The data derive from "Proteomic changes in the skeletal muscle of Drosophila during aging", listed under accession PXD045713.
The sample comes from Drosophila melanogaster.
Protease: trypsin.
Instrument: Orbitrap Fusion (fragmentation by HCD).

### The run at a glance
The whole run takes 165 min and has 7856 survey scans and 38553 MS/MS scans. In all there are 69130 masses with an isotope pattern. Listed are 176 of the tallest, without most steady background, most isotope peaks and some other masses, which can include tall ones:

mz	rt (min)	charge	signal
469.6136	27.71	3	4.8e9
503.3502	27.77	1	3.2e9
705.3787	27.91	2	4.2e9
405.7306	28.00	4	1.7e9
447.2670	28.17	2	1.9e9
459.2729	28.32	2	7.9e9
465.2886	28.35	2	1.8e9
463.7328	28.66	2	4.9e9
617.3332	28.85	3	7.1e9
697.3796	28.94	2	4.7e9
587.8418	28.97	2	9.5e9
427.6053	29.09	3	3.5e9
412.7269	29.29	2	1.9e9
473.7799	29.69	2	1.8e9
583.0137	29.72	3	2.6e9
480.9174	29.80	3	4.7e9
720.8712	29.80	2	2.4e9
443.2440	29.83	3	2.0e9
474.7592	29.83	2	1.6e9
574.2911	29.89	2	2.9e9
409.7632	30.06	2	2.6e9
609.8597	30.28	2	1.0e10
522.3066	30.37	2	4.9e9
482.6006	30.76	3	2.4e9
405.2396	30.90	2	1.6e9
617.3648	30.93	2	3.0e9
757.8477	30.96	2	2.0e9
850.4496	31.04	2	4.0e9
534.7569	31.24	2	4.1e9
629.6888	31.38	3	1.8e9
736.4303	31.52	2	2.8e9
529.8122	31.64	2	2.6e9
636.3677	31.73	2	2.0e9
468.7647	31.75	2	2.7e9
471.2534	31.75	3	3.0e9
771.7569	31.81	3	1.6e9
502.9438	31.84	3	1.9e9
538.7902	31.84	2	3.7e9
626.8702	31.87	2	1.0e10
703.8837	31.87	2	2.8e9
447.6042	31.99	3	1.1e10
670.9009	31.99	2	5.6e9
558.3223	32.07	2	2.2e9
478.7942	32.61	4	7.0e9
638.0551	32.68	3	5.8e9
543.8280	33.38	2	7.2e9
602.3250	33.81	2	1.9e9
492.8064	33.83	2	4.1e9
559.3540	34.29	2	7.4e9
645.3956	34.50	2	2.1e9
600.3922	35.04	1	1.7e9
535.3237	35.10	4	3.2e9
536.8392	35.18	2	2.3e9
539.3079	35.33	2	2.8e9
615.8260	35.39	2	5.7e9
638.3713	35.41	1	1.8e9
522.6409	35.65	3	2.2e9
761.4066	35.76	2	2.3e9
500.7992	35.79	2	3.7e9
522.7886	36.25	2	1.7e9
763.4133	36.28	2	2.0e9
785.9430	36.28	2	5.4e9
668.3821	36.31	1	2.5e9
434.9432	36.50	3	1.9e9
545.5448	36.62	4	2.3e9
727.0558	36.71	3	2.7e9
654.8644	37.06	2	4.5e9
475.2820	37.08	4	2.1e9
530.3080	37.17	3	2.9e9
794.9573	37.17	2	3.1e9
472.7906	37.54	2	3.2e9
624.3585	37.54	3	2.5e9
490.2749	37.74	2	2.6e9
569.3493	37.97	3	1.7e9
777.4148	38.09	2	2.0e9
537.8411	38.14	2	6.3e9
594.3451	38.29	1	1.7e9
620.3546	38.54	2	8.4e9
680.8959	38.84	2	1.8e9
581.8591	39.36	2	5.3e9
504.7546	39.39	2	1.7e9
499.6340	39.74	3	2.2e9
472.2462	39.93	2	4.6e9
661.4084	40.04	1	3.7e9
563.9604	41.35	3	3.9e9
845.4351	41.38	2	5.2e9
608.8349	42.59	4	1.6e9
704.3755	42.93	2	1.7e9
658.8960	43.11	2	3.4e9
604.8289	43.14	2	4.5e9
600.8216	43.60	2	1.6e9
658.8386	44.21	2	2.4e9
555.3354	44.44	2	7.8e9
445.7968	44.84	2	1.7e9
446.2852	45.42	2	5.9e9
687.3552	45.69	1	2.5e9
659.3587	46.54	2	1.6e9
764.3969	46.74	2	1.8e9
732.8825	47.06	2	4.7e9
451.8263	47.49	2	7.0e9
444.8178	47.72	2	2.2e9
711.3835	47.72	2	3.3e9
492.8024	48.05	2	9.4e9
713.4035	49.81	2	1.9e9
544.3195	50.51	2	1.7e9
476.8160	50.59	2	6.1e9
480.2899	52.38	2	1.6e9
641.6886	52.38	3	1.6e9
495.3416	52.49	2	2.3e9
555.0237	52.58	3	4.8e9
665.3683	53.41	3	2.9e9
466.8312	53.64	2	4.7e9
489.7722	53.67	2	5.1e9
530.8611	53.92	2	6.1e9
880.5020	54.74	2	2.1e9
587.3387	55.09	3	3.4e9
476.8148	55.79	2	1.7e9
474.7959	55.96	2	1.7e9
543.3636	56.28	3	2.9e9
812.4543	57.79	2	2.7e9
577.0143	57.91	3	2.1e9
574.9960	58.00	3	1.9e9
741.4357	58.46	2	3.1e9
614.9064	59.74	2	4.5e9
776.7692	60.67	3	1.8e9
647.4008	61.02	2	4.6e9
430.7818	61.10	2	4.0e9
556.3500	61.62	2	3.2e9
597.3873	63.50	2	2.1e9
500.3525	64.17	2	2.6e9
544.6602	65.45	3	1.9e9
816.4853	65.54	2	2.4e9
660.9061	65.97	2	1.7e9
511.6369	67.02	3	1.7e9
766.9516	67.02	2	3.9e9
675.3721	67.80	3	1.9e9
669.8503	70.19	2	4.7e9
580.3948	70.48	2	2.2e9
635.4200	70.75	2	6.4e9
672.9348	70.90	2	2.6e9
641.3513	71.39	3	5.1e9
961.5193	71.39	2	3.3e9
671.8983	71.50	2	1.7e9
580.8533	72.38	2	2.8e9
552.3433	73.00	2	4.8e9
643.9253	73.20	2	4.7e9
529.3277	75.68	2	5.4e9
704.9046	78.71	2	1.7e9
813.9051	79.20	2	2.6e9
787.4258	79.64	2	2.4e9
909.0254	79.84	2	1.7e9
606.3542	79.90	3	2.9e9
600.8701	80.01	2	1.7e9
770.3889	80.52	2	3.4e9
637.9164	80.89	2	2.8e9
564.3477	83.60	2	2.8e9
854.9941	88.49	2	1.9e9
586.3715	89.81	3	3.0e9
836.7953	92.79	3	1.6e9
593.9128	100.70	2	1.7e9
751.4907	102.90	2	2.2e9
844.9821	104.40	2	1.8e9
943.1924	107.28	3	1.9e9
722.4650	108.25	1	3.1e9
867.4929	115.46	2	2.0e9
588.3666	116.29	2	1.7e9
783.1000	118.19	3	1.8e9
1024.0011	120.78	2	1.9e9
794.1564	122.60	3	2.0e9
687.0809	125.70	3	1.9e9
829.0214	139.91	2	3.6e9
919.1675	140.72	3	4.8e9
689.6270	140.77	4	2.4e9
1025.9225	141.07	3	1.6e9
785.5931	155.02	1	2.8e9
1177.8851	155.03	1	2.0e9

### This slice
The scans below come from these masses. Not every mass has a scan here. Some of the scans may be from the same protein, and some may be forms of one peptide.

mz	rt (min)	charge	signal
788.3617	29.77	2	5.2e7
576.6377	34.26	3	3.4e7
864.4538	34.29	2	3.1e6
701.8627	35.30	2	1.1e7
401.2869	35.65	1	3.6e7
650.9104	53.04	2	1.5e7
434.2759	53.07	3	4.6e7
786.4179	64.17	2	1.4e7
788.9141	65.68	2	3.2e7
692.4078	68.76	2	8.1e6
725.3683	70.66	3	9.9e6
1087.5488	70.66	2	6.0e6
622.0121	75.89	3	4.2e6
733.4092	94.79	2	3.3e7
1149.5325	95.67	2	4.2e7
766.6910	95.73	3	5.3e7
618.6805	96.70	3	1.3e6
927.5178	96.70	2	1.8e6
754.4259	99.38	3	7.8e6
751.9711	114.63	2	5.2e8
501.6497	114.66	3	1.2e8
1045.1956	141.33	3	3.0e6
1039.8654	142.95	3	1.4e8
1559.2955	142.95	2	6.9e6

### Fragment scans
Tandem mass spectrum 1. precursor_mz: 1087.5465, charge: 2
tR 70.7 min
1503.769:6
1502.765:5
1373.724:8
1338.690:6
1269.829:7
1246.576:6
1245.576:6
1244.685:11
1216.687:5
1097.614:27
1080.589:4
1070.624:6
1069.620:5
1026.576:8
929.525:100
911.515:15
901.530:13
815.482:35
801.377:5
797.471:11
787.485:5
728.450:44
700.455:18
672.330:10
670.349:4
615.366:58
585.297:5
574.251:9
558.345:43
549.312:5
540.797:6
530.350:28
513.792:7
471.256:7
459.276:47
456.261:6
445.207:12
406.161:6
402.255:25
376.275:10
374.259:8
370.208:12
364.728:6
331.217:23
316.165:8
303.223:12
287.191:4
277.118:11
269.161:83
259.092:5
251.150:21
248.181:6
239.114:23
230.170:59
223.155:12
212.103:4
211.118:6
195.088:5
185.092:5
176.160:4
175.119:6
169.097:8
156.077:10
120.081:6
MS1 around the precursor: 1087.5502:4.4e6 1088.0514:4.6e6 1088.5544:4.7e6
Identified fragments: 269.161 (y2+ +HL), 370.208 (y3+ +T), 471.256 (y4+ +T), 585.297 (y5+ +N), 672.330 (y6+ +S), 801.377 (y7+ +E), 1245.576 (y11+), 331.217 (b1+ +[TMT6plex]-T), 402.255 (b2+ +A), 459.276 (b3+ +G), 558.345 (b4+ +V), 615.366 (b5+ +G), 728.450 (b6+ +L), 815.482 (b7+ +S), 929.525 (b8+ +N), 1026.576 (b9+ +P), 1097.614 (b10+ +A), 1244.685 (b11+ +F), 1373.724 (b12+ +E), 1502.765 (b13+ +E), 251.150 (y2-H2O+), 797.471 (b7-H2O+), 911.515 (b8-H2O+), 1080.589 (b10-NH3+), 303.223 (a1+), 374.259 (a2+), 530.350 (a4+), 700.455 (a6+), 787.485 (a7+), 901.530 (a8+), 1069.620 (a10+), 1216.687 (a11+), 169.097 (int(PA)), 211.118 (int(TH-CO)), 212.103 (int(NP)), 239.114 (int(TH)), 259.092 (int(EE)), 277.118 (int(FE)), 316.165 (int(PAF)), 406.161 (int(FEE)), 445.207 (int(PAFE)), 574.251 (int(PAFEE)), 120.081 (Imm-F), 230.170 (cleaved tag), 1070.624 (a10+ isotope), 1246.576 (y11+ isotope), 1503.769 (b13+ isotope)
Leading candidate: [TMT6plex]-TAGVGLSNPAFEESNTTHL
ID confidence: confident
Protein: Uncharacterized protein, isoform B (Glug, A0A0B4KGW3)

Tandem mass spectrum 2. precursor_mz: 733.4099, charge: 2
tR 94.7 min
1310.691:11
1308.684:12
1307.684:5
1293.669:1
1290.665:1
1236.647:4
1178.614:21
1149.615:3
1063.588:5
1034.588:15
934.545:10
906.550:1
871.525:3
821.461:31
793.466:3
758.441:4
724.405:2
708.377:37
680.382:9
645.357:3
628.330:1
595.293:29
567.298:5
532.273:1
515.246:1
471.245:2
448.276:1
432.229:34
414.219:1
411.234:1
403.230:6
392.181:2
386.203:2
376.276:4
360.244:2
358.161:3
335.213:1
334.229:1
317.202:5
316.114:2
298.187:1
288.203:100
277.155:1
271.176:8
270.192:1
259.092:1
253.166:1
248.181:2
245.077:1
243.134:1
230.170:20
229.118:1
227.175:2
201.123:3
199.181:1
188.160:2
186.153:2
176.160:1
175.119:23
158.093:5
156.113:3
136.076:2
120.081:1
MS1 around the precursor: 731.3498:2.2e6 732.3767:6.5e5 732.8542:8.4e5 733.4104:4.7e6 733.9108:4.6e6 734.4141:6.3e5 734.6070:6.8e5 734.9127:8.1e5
Identified fragments: 175.119 (y1+ +R), 288.203 (y2+ +L), 403.230 (y3+ +D), 532.273 (y4+ +E), 645.357 (y5+ +L), 758.441 (y6+ +L), 871.525 (y7+ +I), 1034.588 (y8+ +Y), 1149.615 (y9+ +D), 317.202 (b1+ +[TMT6plex]-S), 432.229 (b2+ +D), 595.293 (b3+ +Y), 708.377 (b4+ +I), 821.461 (b5+ +L), 934.545 (b6+ +L), 1063.588 (b7+ +E), 1178.614 (b8+ +D), 158.093 (y1-NH3+), 270.192 (y2-H2O+), 271.176 (y2-NH3+), 386.203 (y3-NH3+), 515.246 (y4-NH3+), 628.330 (y5-NH3+), 414.219 (b2-H2O+), 567.298 (a3+), 680.382 (a4+), 793.466 (a5+), 906.550 (a6+), 724.405 (prec-H2O++), 199.181 (int(IL-CO)), 201.123 (int(DL-CO)), 227.175 (int(IL)), 229.118 (int(DL)), 243.134 (int(LE)), 245.077 (int(ED)), 277.155 (int(YI)), 358.161 (int(LED)), 392.181 (int(DYI)), 471.245 (int(LLED)), 136.076 (Imm-Y), 230.170 (cleaved tag)
Leading candidate: [TMT6plex]-SDYILLEDLR
ID confidence: confident
Protein: CHK domain ov2 (CHKov2, Q9VBS0)

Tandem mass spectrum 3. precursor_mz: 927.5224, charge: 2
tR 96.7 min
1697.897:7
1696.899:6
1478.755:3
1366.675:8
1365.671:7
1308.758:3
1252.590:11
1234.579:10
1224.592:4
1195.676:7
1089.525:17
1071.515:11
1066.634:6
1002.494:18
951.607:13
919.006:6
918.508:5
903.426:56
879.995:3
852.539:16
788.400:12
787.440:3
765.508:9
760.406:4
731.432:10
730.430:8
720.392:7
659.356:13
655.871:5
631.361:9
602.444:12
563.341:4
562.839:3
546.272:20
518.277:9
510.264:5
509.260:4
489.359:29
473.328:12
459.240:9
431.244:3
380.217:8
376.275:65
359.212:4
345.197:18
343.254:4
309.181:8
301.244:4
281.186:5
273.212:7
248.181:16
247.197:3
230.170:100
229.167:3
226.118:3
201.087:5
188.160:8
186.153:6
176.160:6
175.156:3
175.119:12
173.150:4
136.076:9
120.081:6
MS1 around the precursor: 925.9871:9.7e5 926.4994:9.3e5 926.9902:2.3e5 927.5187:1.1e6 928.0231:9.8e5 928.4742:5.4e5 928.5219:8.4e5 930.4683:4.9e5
Identified fragments: 376.275 (y1+ +K[TMT6plex]), 489.359 (y2+ +L), 602.444 (y3+ +I), 765.508 (y4+ +Y), 852.539 (y5+ +S), 951.607 (y6+ +V), 1066.634 (y7+ +D), 1195.676 (y8+ +E), 1308.758 (y9+ +I), 345.197 (b1+ +[TMT6plex]-D), 459.240 (b2+ +N), 546.272 (b3+ +S), 659.356 (b4+ +I), 788.400 (b5+ +E), 903.426 (b6+ +D), 1002.494 (b7+ +V), 1089.525 (b8+ +S), 1252.590 (b9+ +Y), 1365.671 (b10+ +I), 1478.755 (b11+ +L), 1071.515 (b8-H2O+), 1234.579 (b9-H2O+), 431.244 (a2+), 518.277 (a3+), 631.361 (a4+), 760.406 (a5+), 1224.592 (a9+), 918.508 (prec-H2O++), 919.006 (prec-NH3++), 136.076 (Imm-Y), 230.170 (cleaved tag), 1366.675 (b10+ isotope)
Leading candidate: [TMT6plex]-DNSIEDVSYILK[TMT6plex]
ID confidence: probable
Protein: CHK domain ov2 (CHKov2, Q9VBS0)

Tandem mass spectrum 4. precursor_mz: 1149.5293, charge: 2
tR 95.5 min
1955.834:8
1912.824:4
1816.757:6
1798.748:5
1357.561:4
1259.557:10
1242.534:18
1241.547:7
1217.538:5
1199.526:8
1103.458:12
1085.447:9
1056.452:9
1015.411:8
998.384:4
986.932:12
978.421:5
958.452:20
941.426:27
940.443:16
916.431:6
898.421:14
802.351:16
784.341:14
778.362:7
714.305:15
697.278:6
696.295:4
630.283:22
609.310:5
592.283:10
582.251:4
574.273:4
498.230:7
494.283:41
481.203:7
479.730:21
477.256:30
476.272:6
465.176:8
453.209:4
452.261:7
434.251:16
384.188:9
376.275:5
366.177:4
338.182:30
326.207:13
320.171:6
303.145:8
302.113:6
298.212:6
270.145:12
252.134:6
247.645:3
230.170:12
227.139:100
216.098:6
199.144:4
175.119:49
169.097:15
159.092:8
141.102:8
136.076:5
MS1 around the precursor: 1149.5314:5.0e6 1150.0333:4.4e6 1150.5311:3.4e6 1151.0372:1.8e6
Identified fragments: 175.119 (y1+ +R), 494.283 (y3+ +YR), 609.310 (y4+ +D), 958.452 (y6+ +YW), 1259.557 (y8+ +WD), 986.932 (y15++), 227.139 (b2+ +[Acetyl]-AL), 326.207 (b3+ +V), 476.272 (y3-H2O+), 477.256 (y3-NH3+), 592.283 (y4-NH3+), 778.362 (y5-NH3+), 940.443 (y6-H2O+), 941.426 (y6-NH3+), 1056.452 (y7-NH3+), 1241.547 (y8-H2O+), 1242.534 (y8-NH3+), 1357.561 (y9-NH3+), 1955.834 (y15-NH3+), 978.421 (y15-NH3++), 199.144 (a2+), 298.212 (a3+), 141.102 (int(PA-CO)), 169.097 (int(PA)), 216.098 (int(TN)), 252.134 (int(PAT-H2O)), 270.145 (int(PAT)), 302.113 (int(DW)), 320.171 (int(YR)), 384.188 (int(PATN)), 465.176 (int(WDY)), 498.230 (int(PATNN)), 136.076 (Imm-Y), 159.092 (Imm-W)
Leading candidate: [Acetyl]-ALVPATNNTDWDYWDYRR
ID confidence: probable
Protein: CG7409 (Dmel\CG7409, Q9VSA9)

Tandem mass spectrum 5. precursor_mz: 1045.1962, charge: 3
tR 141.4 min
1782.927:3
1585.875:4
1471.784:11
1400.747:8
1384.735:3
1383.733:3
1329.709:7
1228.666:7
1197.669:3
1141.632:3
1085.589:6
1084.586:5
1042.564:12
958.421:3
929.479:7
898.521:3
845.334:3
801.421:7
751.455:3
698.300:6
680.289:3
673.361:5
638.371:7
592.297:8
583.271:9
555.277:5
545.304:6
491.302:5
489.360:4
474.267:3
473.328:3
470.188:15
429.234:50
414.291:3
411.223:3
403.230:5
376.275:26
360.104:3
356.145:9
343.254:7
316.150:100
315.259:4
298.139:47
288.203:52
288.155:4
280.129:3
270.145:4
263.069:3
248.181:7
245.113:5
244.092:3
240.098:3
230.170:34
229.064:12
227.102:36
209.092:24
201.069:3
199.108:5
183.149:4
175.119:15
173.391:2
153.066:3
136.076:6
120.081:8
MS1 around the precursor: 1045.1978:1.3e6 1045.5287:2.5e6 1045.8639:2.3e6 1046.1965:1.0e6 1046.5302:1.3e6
Identified fragments: 175.119 (y1+ +R), 288.203 (y2+ +I), 403.230 (y3+ +D), 474.267 (y4+ +A), 545.304 (y5+ +A), 673.361 (y6+ +Q), 801.421 (y7+ +Q), 929.479 (y8+ +Q), 1042.564 (y9+ +L), 1141.632 (y10+ +V), 1228.666 (y11+ +S), 1329.709 (y12+ +T), 1400.747 (y13+ +A), 1471.784 (y14+ +A), 245.113 (b2+ +[Acetyl]-TT), 316.150 (b3+ +A), 429.234 (b4+ +L), 592.297 (b5+ +Y), 1383.733 (y13-NH3+), 1782.927 (y17-CH4SO+), 227.102 (b2-H2O+), 298.139 (b3-H2O+), 411.223 (b4-H2O+), 288.155 (a3+), 244.092 (int(EN)), 263.069 (int(DM[Oxidation])), 356.145 (int(PEE)), 470.188 (int(PEEN)), 583.271 (int(PEENI)), 698.300 (int(PEENID)), 136.076 (Imm-Y), 1384.735 (y13-NH3+ isotope)
Leading candidate: [Acetyl]-TTALYLPEENIDM[Oxidation]IAATSVLQQQAADIR
ID confidence: confident
Protein: V-type proton ATPase subunit H (VhaSFD, Q9V3J1)

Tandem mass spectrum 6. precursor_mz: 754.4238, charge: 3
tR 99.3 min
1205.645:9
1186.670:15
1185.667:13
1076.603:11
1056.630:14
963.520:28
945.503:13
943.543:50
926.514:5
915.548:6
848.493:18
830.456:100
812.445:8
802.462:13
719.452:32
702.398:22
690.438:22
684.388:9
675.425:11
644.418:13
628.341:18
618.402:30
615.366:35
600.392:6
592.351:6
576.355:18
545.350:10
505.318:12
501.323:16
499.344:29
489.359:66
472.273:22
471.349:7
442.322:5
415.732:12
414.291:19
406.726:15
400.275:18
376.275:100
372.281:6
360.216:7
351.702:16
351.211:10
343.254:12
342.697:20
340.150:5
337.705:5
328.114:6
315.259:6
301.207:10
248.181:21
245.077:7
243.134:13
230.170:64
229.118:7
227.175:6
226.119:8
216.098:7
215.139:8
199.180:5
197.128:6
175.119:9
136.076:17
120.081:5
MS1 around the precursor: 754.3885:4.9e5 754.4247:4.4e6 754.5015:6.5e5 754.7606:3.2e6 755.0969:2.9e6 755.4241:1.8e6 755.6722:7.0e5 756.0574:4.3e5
Identified fragments: 376.275 (y1+ +K[TMT6plex]), 489.359 (y2+ +L), 618.402 (y3+ +E), 719.452 (y4+ +T), 848.493 (y5+ +E), 963.520 (y6+ +D), 1076.603 (y7+ +L), 1205.645 (y8+ +E), 301.207 (b1+ +[TMT6plex]-A), 414.291 (b2+ +L), 501.323 (b3+ +S), 615.366 (b4+ +N), 702.398 (b5+ +S), 830.456 (b6+ +Q), 943.543 (b7+ +L), 1056.630 (b8+ +L), 1185.667 (b9+ +E), 471.349 (y2-H2O+), 600.392 (y3-H2O+), 945.503 (y6-H2O+), 684.388 (b5-H2O+), 812.445 (b6-H2O+), 926.514 (b7-NH3+), 802.462 (a6+), 915.548 (a7+), 199.180 (int(LL-CO)), 215.139 (int(LE-CO)), 216.098 (int(SQ)), 227.175 (int(LL)), 229.118 (int(LD)), 243.134 (int(LE)), 245.077 (int(DE)), 230.170 (cleaved tag), 1186.670 (b9+ isotope)
Leading candidate: [TMT6plex]-ALSNSQLLELDETELK[TMT6plex]
ID confidence: confident
Protein: La-related protein 7 (La2, Q7KJ96)

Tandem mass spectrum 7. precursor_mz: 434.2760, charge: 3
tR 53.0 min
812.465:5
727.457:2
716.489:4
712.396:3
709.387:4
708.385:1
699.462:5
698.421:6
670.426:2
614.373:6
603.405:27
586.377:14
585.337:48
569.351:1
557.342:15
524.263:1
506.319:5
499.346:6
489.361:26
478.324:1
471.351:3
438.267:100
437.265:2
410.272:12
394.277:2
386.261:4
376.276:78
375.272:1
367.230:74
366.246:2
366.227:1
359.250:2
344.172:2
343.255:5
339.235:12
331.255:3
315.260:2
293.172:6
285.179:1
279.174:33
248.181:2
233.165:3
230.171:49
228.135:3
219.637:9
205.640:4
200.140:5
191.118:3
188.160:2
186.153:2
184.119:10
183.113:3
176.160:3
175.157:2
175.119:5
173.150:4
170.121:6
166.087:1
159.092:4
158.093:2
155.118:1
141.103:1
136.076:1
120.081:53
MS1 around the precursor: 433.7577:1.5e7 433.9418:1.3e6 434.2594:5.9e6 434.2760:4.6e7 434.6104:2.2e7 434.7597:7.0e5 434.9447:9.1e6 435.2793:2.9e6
Identified fragments: 376.276 (y1+ +K[TMT6plex]), 489.361 (y2+ +I), 603.405 (y3+ +N), 716.489 (y4+ +L), 367.230 (b1+ +[TMT6plex]-H), 184.119 (b1++), 438.267 (b2+ +A), 219.637 (b2++), 585.337 (b3+ +F), 293.172 (b3++), 698.421 (b4+ +L), 812.465 (b5+ +N), 359.250 (y1-NH3+), 471.351 (y2-H2O+), 586.377 (y3-NH3+), 699.462 (y4-NH3+), 339.235 (a1+), 410.272 (a2+), 557.342 (a3+), 670.426 (a4+), 200.140 (int(LN-CO)), 228.135 (int(LN)), 120.081 (Imm-F), 230.171 (cleaved tag)
Leading candidate: [TMT6plex]-HAFLNIK[TMT6plex]
ID confidence: confident
Protein: MIP22305p (PR72, Q9I7J1)

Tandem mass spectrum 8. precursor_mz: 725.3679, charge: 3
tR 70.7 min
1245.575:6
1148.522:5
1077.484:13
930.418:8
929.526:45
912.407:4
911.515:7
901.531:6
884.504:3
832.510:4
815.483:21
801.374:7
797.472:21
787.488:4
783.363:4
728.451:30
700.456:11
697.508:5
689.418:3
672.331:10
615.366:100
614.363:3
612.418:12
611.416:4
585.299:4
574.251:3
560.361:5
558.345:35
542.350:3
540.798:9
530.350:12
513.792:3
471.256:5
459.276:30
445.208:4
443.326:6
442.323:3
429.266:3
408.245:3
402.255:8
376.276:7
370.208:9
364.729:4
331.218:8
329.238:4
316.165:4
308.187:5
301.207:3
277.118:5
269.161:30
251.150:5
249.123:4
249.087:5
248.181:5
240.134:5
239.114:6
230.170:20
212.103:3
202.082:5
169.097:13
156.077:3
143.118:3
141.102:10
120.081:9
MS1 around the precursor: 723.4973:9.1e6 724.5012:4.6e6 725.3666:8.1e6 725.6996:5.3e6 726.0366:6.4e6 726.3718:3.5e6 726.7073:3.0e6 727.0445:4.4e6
Same neutral mass as scan 1, in a different charge state and at about the same time. Recurring here: scan 1's b8+, y2+, y3+, y4+, y5+, y6+, y7+ and y11+.
Identified fragments: 269.161 (y2+ +HL), 370.208 (y3+ +T), 471.256 (y4+ +T), 585.299 (y5+ +N), 672.331 (y6+ +S), 801.374 (y7+ +E), 930.418 (y8+ +E), 1077.484 (y9+ +F), 1148.522 (y10+ +A), 1245.575 (y11+ +P), 331.218 (b1+ +[TMT6plex]-T), 402.255 (b2+ +A), 459.276 (b3+ +G), 558.345 (b4+ +V), 615.366 (b5+ +G), 728.451 (b6+ +L), 815.483 (b7+ +S), 929.526 (b8+ +N), 251.150 (y2-H2O+), 783.363 (y7-H2O+), 912.407 (y8-H2O+), 797.472 (b7-H2O+), 911.515 (b8-H2O+), 530.350 (a4+), 700.456 (a6+), 787.488 (a7+), 901.531 (a8+), 141.102 (int(PA-CO)), 169.097 (int(PA)), 202.082 (int(SN)), 212.103 (int(NP)), 239.114 (int(TH)), 249.123 (int(FE-CO)), 277.118 (int(FE)), 316.165 (int(PAF)), 445.208 (int(PAFE)), 574.251 (int(PAFEE)), 120.081 (Imm-F), 230.170 (cleaved tag)
Leading candidate: [TMT6plex]-TAGVGLSNPAFEESNTTHL
ID confidence: confident
Protein: Uncharacterized protein, isoform B (Glug, A0A0B4KGW3)

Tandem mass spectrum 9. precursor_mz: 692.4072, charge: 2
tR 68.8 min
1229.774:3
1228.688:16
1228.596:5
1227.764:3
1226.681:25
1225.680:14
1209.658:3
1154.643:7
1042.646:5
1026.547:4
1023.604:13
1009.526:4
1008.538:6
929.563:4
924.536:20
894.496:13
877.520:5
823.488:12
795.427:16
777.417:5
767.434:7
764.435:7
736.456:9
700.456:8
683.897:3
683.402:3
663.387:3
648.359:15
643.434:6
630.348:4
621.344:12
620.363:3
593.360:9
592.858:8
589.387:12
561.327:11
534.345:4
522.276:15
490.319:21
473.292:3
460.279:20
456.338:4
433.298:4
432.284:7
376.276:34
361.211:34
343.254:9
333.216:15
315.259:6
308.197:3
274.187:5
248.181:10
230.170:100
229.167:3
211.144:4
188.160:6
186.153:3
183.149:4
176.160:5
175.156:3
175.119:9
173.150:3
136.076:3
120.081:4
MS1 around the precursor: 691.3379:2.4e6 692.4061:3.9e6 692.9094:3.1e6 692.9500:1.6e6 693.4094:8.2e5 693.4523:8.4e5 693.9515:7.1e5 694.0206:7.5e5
Identified fragments: 376.276 (y1+ +K[TMT6plex]), 490.319 (y2+ +N), 589.387 (y3+ +V), 736.456 (y4+ +F), 823.488 (y5+ +S), 924.536 (y6+ +T), 1023.604 (y7+ +V), 361.211 (b1+ +[TMT6plex]-M), 460.279 (b2+ +V), 561.327 (b3+ +T), 648.359 (b4+ +S), 795.427 (b5+ +F), 894.496 (b6+ +V), 1008.538 (b7+ +N), 473.292 (y2-NH3+), 630.348 (b4-H2O+), 777.417 (b5-H2O+), 333.216 (a1+), 432.284 (a2+), 620.363 (a4+), 767.434 (a5+), 683.402 (prec-H2O++), 683.897 (prec-NH3++), 120.081 (Imm-F), 230.170 (cleaved tag)
Leading candidate: [TMT6plex]-MVTSFVNK[TMT6plex]
ID confidence: confident
Protein: MIP22305p (PR72, Q9I7J1)

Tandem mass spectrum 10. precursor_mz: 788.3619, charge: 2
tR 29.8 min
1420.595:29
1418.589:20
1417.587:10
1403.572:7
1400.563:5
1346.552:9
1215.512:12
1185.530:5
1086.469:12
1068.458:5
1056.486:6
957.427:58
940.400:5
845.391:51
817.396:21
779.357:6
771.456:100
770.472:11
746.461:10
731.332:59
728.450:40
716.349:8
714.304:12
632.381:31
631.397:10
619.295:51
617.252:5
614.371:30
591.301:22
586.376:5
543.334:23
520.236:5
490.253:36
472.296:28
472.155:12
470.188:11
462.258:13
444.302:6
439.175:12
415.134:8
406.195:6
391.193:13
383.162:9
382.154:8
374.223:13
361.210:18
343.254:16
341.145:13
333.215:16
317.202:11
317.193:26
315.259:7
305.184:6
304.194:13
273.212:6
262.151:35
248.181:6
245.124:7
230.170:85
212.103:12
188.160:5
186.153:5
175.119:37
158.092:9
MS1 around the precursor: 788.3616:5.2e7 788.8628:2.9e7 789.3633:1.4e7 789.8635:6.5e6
Identified fragments: 175.119 (y1+ +R), 262.151 (y2+ +S), 391.193 (y3+ +E), 520.236 (y4+ +E), 731.332 (y6+ +PN), 957.427 (y8+ +PE), 1086.469 (y9+ +E), 1215.512 (y10+ +E), 361.210 (b1+ +[TMT6plex]-M), 490.253 (b2+ +E), 619.295 (b3+ +E), 716.349 (b4+ +P), 845.391 (b5+ +E), 1056.486 (b7+ +PN), 1185.530 (b8+ +E), 158.092 (y1-NH3+), 245.124 (y2-NH3+), 617.252 (y5-NH3+), 714.304 (y6-NH3+), 940.400 (y8-NH3+), 1068.458 (y9-H2O+), 333.215 (a1+), 462.258 (a2+), 591.301 (a3+), 817.396 (a5+), 779.357 (prec-H2O++), 212.103 (int(PN)), 341.145 (int(EPN)), 470.188 (int(EPNE)), 230.170 (cleaved tag)
Leading candidate: [TMT6plex]-MEEPEPNEESR
ID confidence: confident
Protein: N-terminal amino-acid N(alpha)-acetyltransferase NatA (vnc, Q9VT75)

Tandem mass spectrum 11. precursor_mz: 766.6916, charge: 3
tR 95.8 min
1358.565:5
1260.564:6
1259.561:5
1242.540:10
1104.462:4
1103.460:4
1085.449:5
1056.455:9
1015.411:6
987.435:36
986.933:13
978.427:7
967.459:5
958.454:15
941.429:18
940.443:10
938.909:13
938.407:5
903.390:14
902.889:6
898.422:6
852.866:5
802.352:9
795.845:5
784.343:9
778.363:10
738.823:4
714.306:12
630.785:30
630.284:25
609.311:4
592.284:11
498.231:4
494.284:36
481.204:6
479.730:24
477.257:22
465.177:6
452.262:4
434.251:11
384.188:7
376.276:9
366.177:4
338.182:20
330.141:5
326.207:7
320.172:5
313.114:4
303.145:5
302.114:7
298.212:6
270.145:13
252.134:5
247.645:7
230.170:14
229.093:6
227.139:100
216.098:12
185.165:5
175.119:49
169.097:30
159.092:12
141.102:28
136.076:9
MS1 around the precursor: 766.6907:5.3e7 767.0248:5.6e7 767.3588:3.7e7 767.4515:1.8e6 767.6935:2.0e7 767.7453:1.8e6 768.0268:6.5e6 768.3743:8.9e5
Same neutral mass as scan 4, in a different charge state and at about the same time. The peaks in common include scan 4's b2+, b3+, y1+, y3+, y4+, y6+, y8+ and y15++.
Identified fragments: 175.119 (y1+ +R), 494.284 (y3+ +YR), 247.645 (y3++), 609.311 (y4+ +D), 958.454 (y6+ +YW), 479.730 (y6++), 1259.561 (y8+ +WD), 630.284 (y8++), 902.889 (y13++), 938.407 (y14++ +A), 986.933 (y15++ +P), 227.139 (b2+ +[Acetyl]-AL), 326.207 (b3+ +V), 477.257 (y3-NH3+), 592.284 (y4-NH3+), 778.363 (y5-NH3+), 940.443 (y6-H2O+), 941.429 (y6-NH3+), 1056.455 (y7-NH3+), 1242.540 (y8-NH3+), 978.427 (y15-NH3++), 298.212 (a3+), 141.102 (int(PA-CO)), 169.097 (int(PA)), 216.098 (int(TN)), 229.093 (int(NN)), 252.134 (int(PAT-H2O)), 270.145 (int(PAT)), 302.114 (int(DW)), 320.172 (int(YR)), 330.141 (int(TNN)), 384.188 (int(PATN)), 465.177 (int(WDY)), 498.231 (int(PATNN)), 136.076 (Imm-Y), 159.092 (Imm-W), 630.785 (y8++ isotope), 903.390 (y13++ isotope), 1260.564 (y8+ isotope)
Leading candidate: [Acetyl]-ALVPATNNTDWDYWDYRR
ID confidence: confident
Protein: CG7409 (Dmel\CG7409, Q9VSA9)

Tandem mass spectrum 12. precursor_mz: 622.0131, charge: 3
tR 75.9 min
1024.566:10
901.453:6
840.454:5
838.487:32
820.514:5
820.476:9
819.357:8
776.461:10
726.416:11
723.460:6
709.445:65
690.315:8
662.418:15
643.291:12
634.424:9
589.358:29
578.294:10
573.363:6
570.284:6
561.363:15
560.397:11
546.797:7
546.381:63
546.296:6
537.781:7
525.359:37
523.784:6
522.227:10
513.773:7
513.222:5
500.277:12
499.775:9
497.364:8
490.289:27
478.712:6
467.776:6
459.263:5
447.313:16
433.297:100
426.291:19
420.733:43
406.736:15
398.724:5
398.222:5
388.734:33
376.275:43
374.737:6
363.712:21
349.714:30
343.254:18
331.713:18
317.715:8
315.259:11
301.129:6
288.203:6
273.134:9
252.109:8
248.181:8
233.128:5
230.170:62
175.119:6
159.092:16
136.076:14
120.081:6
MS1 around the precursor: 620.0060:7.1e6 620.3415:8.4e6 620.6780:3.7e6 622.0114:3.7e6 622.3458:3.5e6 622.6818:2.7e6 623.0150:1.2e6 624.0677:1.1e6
Identified fragments: 376.275 (y1+ +K[TMT6plex]), 433.297 (y2+ +G), 546.381 (y3+ +L), 709.445 (y4+ +Y), 838.487 (y5+ +E), 1024.566 (y6+ +W), 343.254 (b1+ +[TMT6plex]-L), 490.289 (b2+ +M[Oxidation]), 589.358 (b3+ +V), 726.416 (b4+ +H), 363.712 (b4++), 840.454 (b5+ +N), 420.733 (b5++), 513.773 (b6++ +W), 578.294 (b7++ +E), 820.476 (y5-H2O+), 426.291 (b2-CH4SO+), 525.359 (b3-CH4SO+), 662.418 (b4-CH4SO+), 776.461 (b5-CH4SO+), 315.259 (a1+), 561.363 (a3+), 252.109 (int(HN)), 273.134 (int(NW-CO)), 301.129 (int(NW)), 136.076 (Imm-Y), 159.092 (Imm-W), 230.170 (cleaved tag)
Leading candidate: [TMT6plex]-LM[Oxidation]VHNWEYLGK[TMT6plex]
ID confidence: confident
Protein: V-type proton ATPase subunit H (VhaSFD, Q9V3J1)

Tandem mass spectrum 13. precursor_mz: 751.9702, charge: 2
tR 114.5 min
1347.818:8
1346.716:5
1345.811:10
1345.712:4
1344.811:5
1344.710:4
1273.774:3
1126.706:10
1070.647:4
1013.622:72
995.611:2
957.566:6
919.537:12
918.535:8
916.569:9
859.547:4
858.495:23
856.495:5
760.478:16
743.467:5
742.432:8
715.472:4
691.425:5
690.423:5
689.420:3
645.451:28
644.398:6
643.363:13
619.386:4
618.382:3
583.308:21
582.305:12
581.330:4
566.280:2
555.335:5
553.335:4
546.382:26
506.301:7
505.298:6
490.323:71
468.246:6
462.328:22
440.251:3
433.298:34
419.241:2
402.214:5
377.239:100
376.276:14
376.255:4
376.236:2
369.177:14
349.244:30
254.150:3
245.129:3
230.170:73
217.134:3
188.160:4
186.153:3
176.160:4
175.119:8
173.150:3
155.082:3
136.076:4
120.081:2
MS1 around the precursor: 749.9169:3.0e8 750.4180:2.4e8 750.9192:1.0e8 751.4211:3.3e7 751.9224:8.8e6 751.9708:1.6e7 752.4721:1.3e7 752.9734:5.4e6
Identified fragments: 376.276 (y1+ +K[TMT6plex]), 433.298 (y2+ +G), 546.382 (y3+ +L), 645.451 (y4+ +V), 760.478 (y5+ +D), 859.547 (y6+ +V), 916.569 (y7+ +G), 1013.622 (y8+ +P), 1126.706 (y9+ +L), 377.239 (b1+ +[TMT6plex]-F), 490.323 (b2+ +L), 644.398 (b4+ +PG), 743.467 (b5+ +V), 858.495 (b6+ +D), 957.566 (b7+ +V), 1070.647 (b8+ +L), 995.611 (y8-H2O+), 349.244 (a1+), 462.328 (a2+), 715.472 (a5+), 155.082 (int(PG)), 254.150 (int(PGV)), 369.177 (int(PGVD)), 468.246 (int(PGVDV)), 581.330 (int(PGVDVL)), 120.081 (Imm-F), 230.170 (cleaved tag)
Leading candidate: [TMT6plex]-FLPGVDVLGK[TMT6plex]
ID confidence: confident
Protein: NFU1 iron-sulfur cluster scaffold homolog, mitochondrial (CG32500, Q8SY96)

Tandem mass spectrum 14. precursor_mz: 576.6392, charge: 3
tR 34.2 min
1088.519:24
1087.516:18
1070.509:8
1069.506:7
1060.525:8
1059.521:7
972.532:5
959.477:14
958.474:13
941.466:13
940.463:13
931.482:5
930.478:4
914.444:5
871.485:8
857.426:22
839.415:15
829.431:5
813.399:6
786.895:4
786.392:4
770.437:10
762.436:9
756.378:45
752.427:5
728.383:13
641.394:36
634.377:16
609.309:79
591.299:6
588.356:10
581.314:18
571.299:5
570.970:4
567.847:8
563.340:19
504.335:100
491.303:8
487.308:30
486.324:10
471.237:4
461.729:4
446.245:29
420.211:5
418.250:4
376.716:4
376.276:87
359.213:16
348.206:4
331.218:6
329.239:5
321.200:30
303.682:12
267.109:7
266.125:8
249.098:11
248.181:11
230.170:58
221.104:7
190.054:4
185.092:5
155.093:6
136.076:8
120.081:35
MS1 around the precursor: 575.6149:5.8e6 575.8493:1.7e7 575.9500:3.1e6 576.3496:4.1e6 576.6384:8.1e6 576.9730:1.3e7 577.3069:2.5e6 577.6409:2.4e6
Identified fragments: 376.276 (y1+ +K[TMT6plex]), 504.335 (y2+ +Q), 641.394 (y3+ +H), 321.200 (y3++), 770.437 (y4+ +E), 871.485 (y5+ +T), 972.532 (y6+ +T), 359.213 (b1+ +[TMT6plex]-E), 446.245 (b2+ +S), 609.309 (b3+ +Y), 756.378 (b4+ +F), 857.426 (b5+ +T), 958.474 (b6+ +T), 1087.516 (b7+ +E), 486.324 (y2-H2O+), 487.308 (y2-NH3+), 752.427 (y4-H2O+), 376.716 (y4-H2O++), 591.299 (b3-H2O+), 839.415 (b5-H2O+), 940.463 (b6-H2O+), 1069.506 (b7-H2O+), 331.218 (a1+), 418.250 (a2+), 581.314 (a3+), 728.383 (a4+), 829.431 (a5+), 930.478 (a6+), 1059.521 (a7+), 249.098 (int(EH-H2O)), 266.125 (int(HQ)), 267.109 (int(EH)), 120.081 (Imm-F), 136.076 (Imm-Y), 230.170 (cleaved tag), 931.482 (a6+ isotope), 941.466 (b6-H2O+ isotope), 959.477 (b6+ isotope), 1060.525 (a7+ isotope), 1070.509 (b7-H2O+ isotope), 1088.519 (b7+ isotope)
Leading candidate: [TMT6plex]-ESYFTTEHQK[TMT6plex]
ID confidence: confident
Protein: CHK domain ov2 (CHKov2, Q9VBS0)

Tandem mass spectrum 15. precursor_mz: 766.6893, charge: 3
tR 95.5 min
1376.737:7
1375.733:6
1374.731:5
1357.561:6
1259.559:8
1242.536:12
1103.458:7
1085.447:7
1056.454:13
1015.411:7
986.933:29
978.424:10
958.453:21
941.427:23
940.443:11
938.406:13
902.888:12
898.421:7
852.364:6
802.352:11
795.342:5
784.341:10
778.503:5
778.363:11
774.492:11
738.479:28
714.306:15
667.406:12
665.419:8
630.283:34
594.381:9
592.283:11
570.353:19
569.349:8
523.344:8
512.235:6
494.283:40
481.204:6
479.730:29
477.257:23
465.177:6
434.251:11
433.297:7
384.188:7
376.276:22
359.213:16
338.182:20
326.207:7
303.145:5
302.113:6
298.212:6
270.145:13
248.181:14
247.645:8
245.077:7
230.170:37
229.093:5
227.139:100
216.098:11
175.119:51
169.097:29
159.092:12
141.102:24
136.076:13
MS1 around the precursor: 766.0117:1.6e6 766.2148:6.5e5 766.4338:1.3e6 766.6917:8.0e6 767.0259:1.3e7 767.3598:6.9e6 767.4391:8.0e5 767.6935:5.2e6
The same neutral mass as scan 4, in a different charge state and at about the same time. The peaks in common include scan 4's b2+, b3+, y1+, y3+, y6+, y8+ and y15++.
Identified fragments: 175.119 (y1+ +R), 494.283 (y3+ +YR), 247.645 (y3++), 958.453 (y6+ +YWD), 479.730 (y6++), 1259.559 (y8+ +WD), 630.283 (y8++), 795.342 (y11++ +NTD), 852.364 (y12++ +N), 902.888 (y13++ +T), 938.406 (y14++ +A), 986.933 (y15++ +P), 227.139 (b2+ +[Acetyl]-AL), 326.207 (b3+ +V), 477.257 (y3-NH3+), 592.283 (y4-NH3+), 778.363 (y5-NH3+), 940.443 (y6-H2O+), 941.427 (y6-NH3+), 1056.454 (y7-NH3+), 1242.536 (y8-NH3+), 1357.561 (y9-NH3+), 978.424 (y15-NH3++), 298.212 (a3+), 141.102 (int(PA-CO)), 169.097 (int(PA)), 216.098 (int(TN)), 229.093 (int(NN)), 270.145 (int(PAT)), 302.113 (int(DW)), 384.188 (int(PATN)), 465.177 (int(WDY)), 136.076 (Imm-Y), 159.092 (Imm-W)
Leading candidate: [Acetyl]-ALVPATNNTDWDYWDYRR
ID confidence: confident
Protein: CG7409 (Dmel\CG7409, Q9VSA9)

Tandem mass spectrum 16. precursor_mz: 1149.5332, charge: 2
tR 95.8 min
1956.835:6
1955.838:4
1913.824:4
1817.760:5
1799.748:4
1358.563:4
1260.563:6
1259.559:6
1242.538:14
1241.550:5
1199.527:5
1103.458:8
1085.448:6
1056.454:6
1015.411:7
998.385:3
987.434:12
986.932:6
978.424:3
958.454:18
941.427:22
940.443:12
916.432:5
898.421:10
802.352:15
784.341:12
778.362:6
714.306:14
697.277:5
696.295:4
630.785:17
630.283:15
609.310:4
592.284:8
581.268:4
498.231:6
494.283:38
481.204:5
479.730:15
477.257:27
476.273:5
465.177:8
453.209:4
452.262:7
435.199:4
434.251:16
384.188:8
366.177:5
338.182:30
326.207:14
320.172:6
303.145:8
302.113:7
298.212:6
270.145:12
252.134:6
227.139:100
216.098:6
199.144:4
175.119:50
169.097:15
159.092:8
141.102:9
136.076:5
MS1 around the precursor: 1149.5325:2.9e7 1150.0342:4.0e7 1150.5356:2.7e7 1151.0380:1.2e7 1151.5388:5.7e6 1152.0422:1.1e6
Same neutral mass as scan 11, at another charge and at about the same time. Recurring here: that scan's b2+, b3+, y1+, y3+, y4+, y6+, y8+ and y15++.
Identified fragments: 175.119 (y1+ +R), 494.283 (y3+ +YR), 609.310 (y4+ +D), 958.454 (y6+ +YW), 1259.559 (y8+ +WD), 986.932 (y15++), 227.139 (b2+ +[Acetyl]-AL), 326.207 (b3+ +V), 476.273 (y3-H2O+), 477.257 (y3-NH3+), 592.284 (y4-NH3+), 778.362 (y5-NH3+), 940.443 (y6-H2O+), 941.427 (y6-NH3+), 1056.454 (y7-NH3+), 1241.550 (y8-H2O+), 1242.538 (y8-NH3+), 1955.838 (y15-NH3+), 978.424 (y15-NH3++), 199.144 (a2+), 298.212 (a3+), 141.102 (int(PA-CO)), 169.097 (int(PA)), 216.098 (int(TN)), 252.134 (int(PAT-H2O)), 270.145 (int(PAT)), 302.113 (int(DW)), 320.172 (int(YR)), 384.188 (int(PATN)), 435.199 (int(DYR)), 465.177 (int(WDY)), 498.231 (int(PATNN)), 136.076 (Imm-Y), 159.092 (Imm-W), 987.434 (y15++ isotope), 1260.563 (y8+ isotope), 1956.835 (y15-NH3+ isotope)
Leading candidate: [Acetyl]-ALVPATNNTDWDYWDYRR
ID confidence: probable
Protein: CG7409 (Dmel\CG7409, Q9VSA9)

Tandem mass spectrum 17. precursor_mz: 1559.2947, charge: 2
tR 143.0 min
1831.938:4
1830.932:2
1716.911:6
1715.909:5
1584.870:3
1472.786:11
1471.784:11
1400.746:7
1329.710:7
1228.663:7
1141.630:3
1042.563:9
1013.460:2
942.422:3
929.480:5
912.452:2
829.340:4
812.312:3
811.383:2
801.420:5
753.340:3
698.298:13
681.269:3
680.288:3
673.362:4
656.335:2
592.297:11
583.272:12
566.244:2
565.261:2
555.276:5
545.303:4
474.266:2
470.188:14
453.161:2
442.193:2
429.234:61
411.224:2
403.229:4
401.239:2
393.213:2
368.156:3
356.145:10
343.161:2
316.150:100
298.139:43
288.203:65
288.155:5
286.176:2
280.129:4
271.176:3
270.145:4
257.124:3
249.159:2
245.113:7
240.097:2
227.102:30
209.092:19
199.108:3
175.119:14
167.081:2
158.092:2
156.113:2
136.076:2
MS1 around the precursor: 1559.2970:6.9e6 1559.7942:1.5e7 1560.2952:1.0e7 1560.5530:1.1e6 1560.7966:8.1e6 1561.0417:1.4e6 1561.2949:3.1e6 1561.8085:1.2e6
Relative to scan 5, the neutral mass is about 15.99 Da lighter. Recurring here: scan 5's y7+, y8+, y9+, y10+, y11+, y12+, y13+ and y14+.
Identified fragments: 175.119 (y1+ +R), 288.203 (y2+ +I), 403.229 (y3+ +D), 474.266 (y4+ +A), 545.303 (y5+ +A), 673.362 (y6+ +Q), 801.420 (y7+ +Q), 929.480 (y8+ +Q), 1042.563 (y9+ +L), 1141.630 (y10+ +V), 1228.663 (y11+ +S), 1329.710 (y12+ +T), 1400.746 (y13+ +A), 1471.784 (y14+ +A), 1584.870 (y15+ +I), 1715.909 (y16+ +M), 1830.932 (y17+ +D), 245.113 (b2+ +[Acetyl]-TT), 316.150 (b3+ +A), 429.234 (b4+ +L), 592.297 (b5+ +Y), 158.092 (y1-NH3+), 271.176 (y2-NH3+), 656.335 (y6-NH3+), 912.452 (y8-NH3+), 227.102 (b2-H2O+), 298.139 (b3-H2O+), 411.224 (b4-H2O+), 288.155 (a3+), 401.239 (a4+), 257.124 (int(QQ)), 286.176 (int(TAL)), 343.161 (int(NID)), 356.145 (int(PEE)), 470.188 (int(PEEN)), 583.272 (int(PEENI)), 698.298 (int(PEENID)), 136.076 (Imm-Y), 1472.786 (y14+ isotope), 1716.911 (y16+ isotope), 1831.938 (y17+ isotope)
Leading candidate: [Acetyl]-TTALYLPEENIDMIAATSVLQQQAADIR
ID confidence: confident
Protein: V-type proton ATPase subunit H (VhaSFD, Q9V3J1)

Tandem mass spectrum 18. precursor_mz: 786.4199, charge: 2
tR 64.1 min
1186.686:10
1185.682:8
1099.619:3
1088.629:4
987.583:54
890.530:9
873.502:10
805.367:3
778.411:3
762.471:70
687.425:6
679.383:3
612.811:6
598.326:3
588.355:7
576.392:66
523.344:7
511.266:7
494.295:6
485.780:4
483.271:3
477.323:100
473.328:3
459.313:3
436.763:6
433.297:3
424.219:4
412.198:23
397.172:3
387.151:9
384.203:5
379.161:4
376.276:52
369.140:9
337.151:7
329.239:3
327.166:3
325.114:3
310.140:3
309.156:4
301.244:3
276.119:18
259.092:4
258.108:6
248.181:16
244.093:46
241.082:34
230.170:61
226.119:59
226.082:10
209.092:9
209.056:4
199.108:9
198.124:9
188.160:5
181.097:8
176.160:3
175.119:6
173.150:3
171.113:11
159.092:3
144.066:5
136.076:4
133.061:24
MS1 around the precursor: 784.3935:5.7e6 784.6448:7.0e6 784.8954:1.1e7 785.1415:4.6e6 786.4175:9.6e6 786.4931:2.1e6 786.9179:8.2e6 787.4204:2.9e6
Identified fragments: 376.276 (y1+ +K[TMT6plex]), 477.323 (y2+ +T), 576.392 (y3+ +V), 762.471 (y4+ +W), 890.530 (y5+ +Q), 987.583 (y6+ +P), 494.295 (y6++), 1088.629 (y7+ +T), 1185.682 (y8+ +P), 144.066 (b1+ +[Acetyl]-T), 259.092 (b2+ +D), 387.151 (b3+ +Q), 459.313 (y2-H2O+), 873.502 (y5-NH3+), 436.763 (y5-H2O++), 485.780 (y6-NH3++), 241.082 (b2-H2O+), 369.140 (b3-H2O+), 171.113 (int(PT-CO)), 181.097 (int(PT-H2O)), 198.124 (int(QP-CO)), 199.108 (int(PT)), 226.119 (int(QP)), 244.093 (int(DQ)), 309.156 (int(QPT-H2O)), 327.166 (int(QPT)), 412.198 (int(PQW)), 424.219 (int(QPTP)), 511.266 (int(PQWV)), 159.092 (Imm-W), 230.170 (cleaved tag), 1186.686 (y8+ isotope)
Leading candidate: [Acetyl]-TDQPTPQWVTK[TMT6plex]
ID confidence: confident
Protein: CHK domain ov2 (CHKov2, Q9VBS0)

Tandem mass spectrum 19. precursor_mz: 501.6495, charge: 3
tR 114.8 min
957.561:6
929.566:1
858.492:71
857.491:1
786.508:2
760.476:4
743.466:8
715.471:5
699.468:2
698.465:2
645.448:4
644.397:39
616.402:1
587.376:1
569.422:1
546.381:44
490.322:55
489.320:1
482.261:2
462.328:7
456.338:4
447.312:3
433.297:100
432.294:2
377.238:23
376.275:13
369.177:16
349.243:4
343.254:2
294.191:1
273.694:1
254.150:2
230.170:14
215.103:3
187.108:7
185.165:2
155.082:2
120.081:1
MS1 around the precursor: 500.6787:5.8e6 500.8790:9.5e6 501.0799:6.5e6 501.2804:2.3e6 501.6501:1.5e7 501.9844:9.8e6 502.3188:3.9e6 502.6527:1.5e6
The same neutral mass as scan 13, in a different charge state and at about the same time. The peaks in common include that scan's b5+, b6+, b7+, y1+, y2+, y3+, y4+ and y5+.
Identified fragments: 376.275 (y1+ +K[TMT6plex]), 433.297 (y2+ +G), 546.381 (y3+ +L), 273.694 (y3++), 645.448 (y4+ +V), 760.476 (y5+ +D), 377.238 (b1+ +[TMT6plex]-F), 490.322 (b2+ +L), 587.376 (b3+ +P), 644.397 (b4+ +G), 743.466 (b5+ +V), 858.492 (b6+ +D), 957.561 (b7+ +V), 349.243 (a1+), 462.328 (a2+), 616.402 (a4+), 715.471 (a5+), 929.566 (a7+), 155.082 (int(PG)), 187.108 (int(VD-CO)), 215.103 (int(VD)), 254.150 (int(PGV)), 369.177 (int(PGVD)), 120.081 (Imm-F), 230.170 (cleaved tag)
Leading candidate: [TMT6plex]-FLPGVDVLGK[TMT6plex]
ID confidence: confident
Protein: NFU1 iron-sulfur cluster scaffold homolog, mitochondrial (CG32500, Q8SY96)

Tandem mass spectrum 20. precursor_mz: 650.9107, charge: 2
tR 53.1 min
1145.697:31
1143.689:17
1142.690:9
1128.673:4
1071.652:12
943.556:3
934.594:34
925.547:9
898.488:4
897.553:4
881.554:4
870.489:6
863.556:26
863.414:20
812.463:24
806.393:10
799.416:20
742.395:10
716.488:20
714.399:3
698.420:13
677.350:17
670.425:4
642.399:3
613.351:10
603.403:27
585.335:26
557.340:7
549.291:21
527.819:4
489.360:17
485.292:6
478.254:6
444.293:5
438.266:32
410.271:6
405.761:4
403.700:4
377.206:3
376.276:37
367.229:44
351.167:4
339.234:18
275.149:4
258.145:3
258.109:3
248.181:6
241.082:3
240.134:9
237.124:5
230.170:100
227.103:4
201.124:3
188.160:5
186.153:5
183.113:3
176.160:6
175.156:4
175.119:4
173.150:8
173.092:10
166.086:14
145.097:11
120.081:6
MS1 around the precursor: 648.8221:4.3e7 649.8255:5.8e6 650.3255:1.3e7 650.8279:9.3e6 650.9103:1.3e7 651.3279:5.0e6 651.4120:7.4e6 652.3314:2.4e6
Same neutral mass as scan 7, at another charge and at about the same time. Recurring here: that scan's b2+, b3+, b4+, b5+, y1+, y2+, y3+ and y4+.
Identified fragments: 376.276 (y1+ +K[TMT6plex]), 489.360 (y2+ +I), 603.403 (y3+ +N), 716.488 (y4+ +L), 863.556 (y5+ +F), 934.594 (y6+ +A), 367.229 (b1+ +[TMT6plex]-H), 438.266 (b2+ +A), 585.335 (b3+ +F), 698.420 (b4+ +L), 812.463 (b5+ +N), 925.547 (b6+ +I), 339.234 (a1+), 410.271 (a2+), 557.340 (a3+), 670.425 (a4+), 897.553 (a6+), 642.399 (prec-NH3++), 120.081 (Imm-F), 230.170 (cleaved tag)
Leading candidate: [TMT6plex]-HAFLNIK[TMT6plex]
ID confidence: confident
Protein: MIP22305p (PR72, Q9I7J1)

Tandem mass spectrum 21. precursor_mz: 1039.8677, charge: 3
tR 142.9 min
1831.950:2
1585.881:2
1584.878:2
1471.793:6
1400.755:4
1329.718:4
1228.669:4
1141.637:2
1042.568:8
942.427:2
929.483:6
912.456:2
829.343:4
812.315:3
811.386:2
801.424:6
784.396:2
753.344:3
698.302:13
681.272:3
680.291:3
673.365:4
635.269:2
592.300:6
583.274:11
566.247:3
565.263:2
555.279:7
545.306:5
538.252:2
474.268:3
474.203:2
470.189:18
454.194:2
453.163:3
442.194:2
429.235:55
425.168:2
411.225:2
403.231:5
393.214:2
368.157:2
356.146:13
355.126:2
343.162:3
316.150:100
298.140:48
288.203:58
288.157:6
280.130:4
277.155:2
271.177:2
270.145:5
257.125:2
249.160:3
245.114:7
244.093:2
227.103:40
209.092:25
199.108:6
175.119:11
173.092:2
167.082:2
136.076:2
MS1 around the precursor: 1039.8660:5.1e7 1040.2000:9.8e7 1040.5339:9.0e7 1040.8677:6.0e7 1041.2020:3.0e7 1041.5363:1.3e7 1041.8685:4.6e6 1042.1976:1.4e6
Same neutral mass as scan 17, in a different charge state and at about the same time. Shared peaks include scan 17's y8+, y9+, y10+, y11+, y12+, y13+, y14+ and y15+.
Identified fragments: 175.119 (y1+ +R), 288.203 (y2+ +I), 403.231 (y3+ +D), 474.268 (y4+ +A), 545.306 (y5+ +A), 673.365 (y6+ +Q), 801.424 (y7+ +Q), 929.483 (y8+ +Q), 1042.568 (y9+ +L), 1141.637 (y10+ +V), 1228.669 (y11+ +S), 1329.718 (y12+ +T), 1400.755 (y13+ +A), 1471.793 (y14+ +A), 1584.878 (y15+ +I), 245.114 (b2+ +[Acetyl]-TT), 316.150 (b3+ +A), 429.235 (b4+ +L), 592.300 (b5+ +Y), 271.177 (y2-NH3+), 784.396 (y7-NH3+), 912.456 (y8-NH3+), 227.103 (b2-H2O+), 298.140 (b3-H2O+), 411.225 (b4-H2O+), 288.157 (a3+), 173.092 (int(TA)), 244.093 (int(EN)), 249.160 (int(LY-CO)), 257.125 (int(QQ)), 277.155 (int(LY)), 343.162 (int(NID)), 356.146 (int(PEE)), 470.189 (int(PEEN)), 474.203 (int(NIDM)), 583.274 (int(PEENI)), 698.302 (int(PEENID)), 136.076 (Imm-Y), 1585.881 (y15+ isotope)
Leading candidate: [Acetyl]-TTALYLPEENIDMIAATSVLQQQAADIR
ID confidence: confident
Protein: V-type proton ATPase subunit H (VhaSFD, Q9V3J1)

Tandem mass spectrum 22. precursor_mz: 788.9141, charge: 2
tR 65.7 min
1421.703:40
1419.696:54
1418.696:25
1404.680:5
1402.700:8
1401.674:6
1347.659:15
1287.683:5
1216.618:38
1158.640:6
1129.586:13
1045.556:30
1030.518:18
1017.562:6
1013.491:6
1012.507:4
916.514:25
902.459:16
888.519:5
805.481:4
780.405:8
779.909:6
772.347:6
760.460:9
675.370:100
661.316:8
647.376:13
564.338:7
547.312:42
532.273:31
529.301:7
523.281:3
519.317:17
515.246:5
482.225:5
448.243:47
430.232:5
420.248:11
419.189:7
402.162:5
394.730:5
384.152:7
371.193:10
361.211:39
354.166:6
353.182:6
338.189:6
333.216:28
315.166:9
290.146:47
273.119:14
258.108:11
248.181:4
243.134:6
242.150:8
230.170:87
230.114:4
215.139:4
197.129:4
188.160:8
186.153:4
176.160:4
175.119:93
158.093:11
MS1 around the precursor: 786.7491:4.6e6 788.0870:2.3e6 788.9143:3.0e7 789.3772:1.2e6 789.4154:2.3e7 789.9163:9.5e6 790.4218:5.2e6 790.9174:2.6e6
Identified fragments: 175.119 (y1+ +R), 290.146 (y2+ +D), 419.189 (y3+ +E), 532.273 (y4+ +L), 661.316 (y5+ +E), 902.459 (y7+ +IQ), 1030.518 (y8+ +Q), 1129.586 (y9+ +V), 1216.618 (y10+ +S), 361.211 (b1+ +[TMT6plex]-M), 448.243 (b2+ +S), 547.312 (b3+ +V), 675.370 (b4+ +Q), 916.514 (b6+ +IQ), 1045.556 (b7+ +E), 1158.640 (b8+ +L), 1287.683 (b9+ +E), 1402.700 (b10+ +D), 158.093 (y1-NH3+), 273.119 (y2-NH3+), 402.162 (y3-NH3+), 515.246 (y4-NH3+), 772.347 (y6-NH3+), 1012.507 (y8-H2O+), 1013.491 (y8-NH3+), 430.232 (b2-H2O+), 529.301 (b3-H2O+), 333.216 (a1+), 420.248 (a2+), 519.317 (a3+), 647.376 (a4+), 888.519 (a6+), 1017.562 (a7+), 779.909 (prec-H2O++), 780.405 (prec-NH3++), 215.139 (int(EL-CO)), 230.114 (int(QE-CO)), 242.150 (int(QI)), 243.134 (int(EL)), 258.108 (int(QE)), 315.166 (int(SVQ)), 353.182 (int(IQE-H2O)), 371.193 (int(IQE)), 230.170 (cleaved tag)
Leading candidate: [TMT6plex]-MSVQIQELEDR
ID confidence: confident
Protein: GM01970p (Rrp46, Q95TW1)

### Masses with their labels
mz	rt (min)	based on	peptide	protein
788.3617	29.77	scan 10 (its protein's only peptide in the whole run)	[TMT6plex]-MEEPEPNEESR	vnc (rests on one peptide)
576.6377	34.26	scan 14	[TMT6plex]-ESYFTTEHQK[TMT6plex]	CHKov2
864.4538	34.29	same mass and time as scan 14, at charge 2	[TMT6plex]-ESYFTTEHQK[TMT6plex]	CHKov2
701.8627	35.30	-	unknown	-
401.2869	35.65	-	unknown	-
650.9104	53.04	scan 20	[TMT6plex]-HAFLNIK[TMT6plex]	PR72
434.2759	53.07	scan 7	[TMT6plex]-HAFLNIK[TMT6plex]	PR72
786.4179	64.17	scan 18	[Acetyl]-TDQPTPQWVTK[TMT6plex]	CHKov2
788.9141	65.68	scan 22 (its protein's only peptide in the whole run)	[TMT6plex]-MSVQIQELEDR	Rrp46 (rests on one peptide)
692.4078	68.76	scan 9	[TMT6plex]-MVTSFVNK[TMT6plex]	PR72
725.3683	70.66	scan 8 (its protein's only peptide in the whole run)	[TMT6plex]-TAGVGLSNPAFEESNTTHL	Glug (rests on one peptide)
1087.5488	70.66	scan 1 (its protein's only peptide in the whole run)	[TMT6plex]-TAGVGLSNPAFEESNTTHL	Glug (rests on one peptide)
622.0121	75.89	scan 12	[TMT6plex]-LM[Oxidation]VHNWEYLGK[TMT6plex]	VhaSFD
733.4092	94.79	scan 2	[TMT6plex]-SDYILLEDLR	CHKov2
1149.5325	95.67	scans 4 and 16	[Acetyl]-ALVPATNNTDWDYWDYRR	CG7409 (Q9VSA9)
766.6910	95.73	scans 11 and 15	[Acetyl]-ALVPATNNTDWDYWDYRR	CG7409 (Q9VSA9)
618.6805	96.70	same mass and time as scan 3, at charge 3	[TMT6plex]-DNSIEDVSYILK[TMT6plex]	CHKov2
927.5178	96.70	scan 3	[TMT6plex]-DNSIEDVSYILK[TMT6plex]	CHKov2
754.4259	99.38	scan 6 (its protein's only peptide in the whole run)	[TMT6plex]-ALSNSQLLELDETELK[TMT6plex]	La2 (rests on one peptide)
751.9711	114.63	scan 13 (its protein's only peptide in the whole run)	[TMT6plex]-FLPGVDVLGK[TMT6plex]	CG32500 (rests on one peptide)
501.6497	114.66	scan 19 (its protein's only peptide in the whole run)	[TMT6plex]-FLPGVDVLGK[TMT6plex]	CG32500 (rests on one peptide)
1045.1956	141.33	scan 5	[Acetyl]-TTALYLPEENIDM[Oxidation]IAATSVLQQQAADIR	VhaSFD
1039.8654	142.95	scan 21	[Acetyl]-TTALYLPEENIDMIAATSVLQQQAADIR	VhaSFD
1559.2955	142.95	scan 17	[Acetyl]-TTALYLPEENIDMIAATSVLQQQAADIR	VhaSFD

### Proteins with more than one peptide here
- Scans 2, 3, 14 and 18: 4 peptides of CHK domain ov2 (CHKov2, Q9VBS0). These scans cover residues 2-12, 59-70, 128-137 and 185-194 of its 409 residues.
- Scans 5, 12, 17 and 21: 2 peptides of V-type proton ATPase subunit H (VhaSFD, Q9V3J1). These scans cover residues 2-29 and 438-448 of its 468 residues.
- Scans 7, 9 and 20: 2 peptides of MIP22305p (PR72, Q9I7J1). These scans cover residues 132-139 and 446-452 of its 888 residues.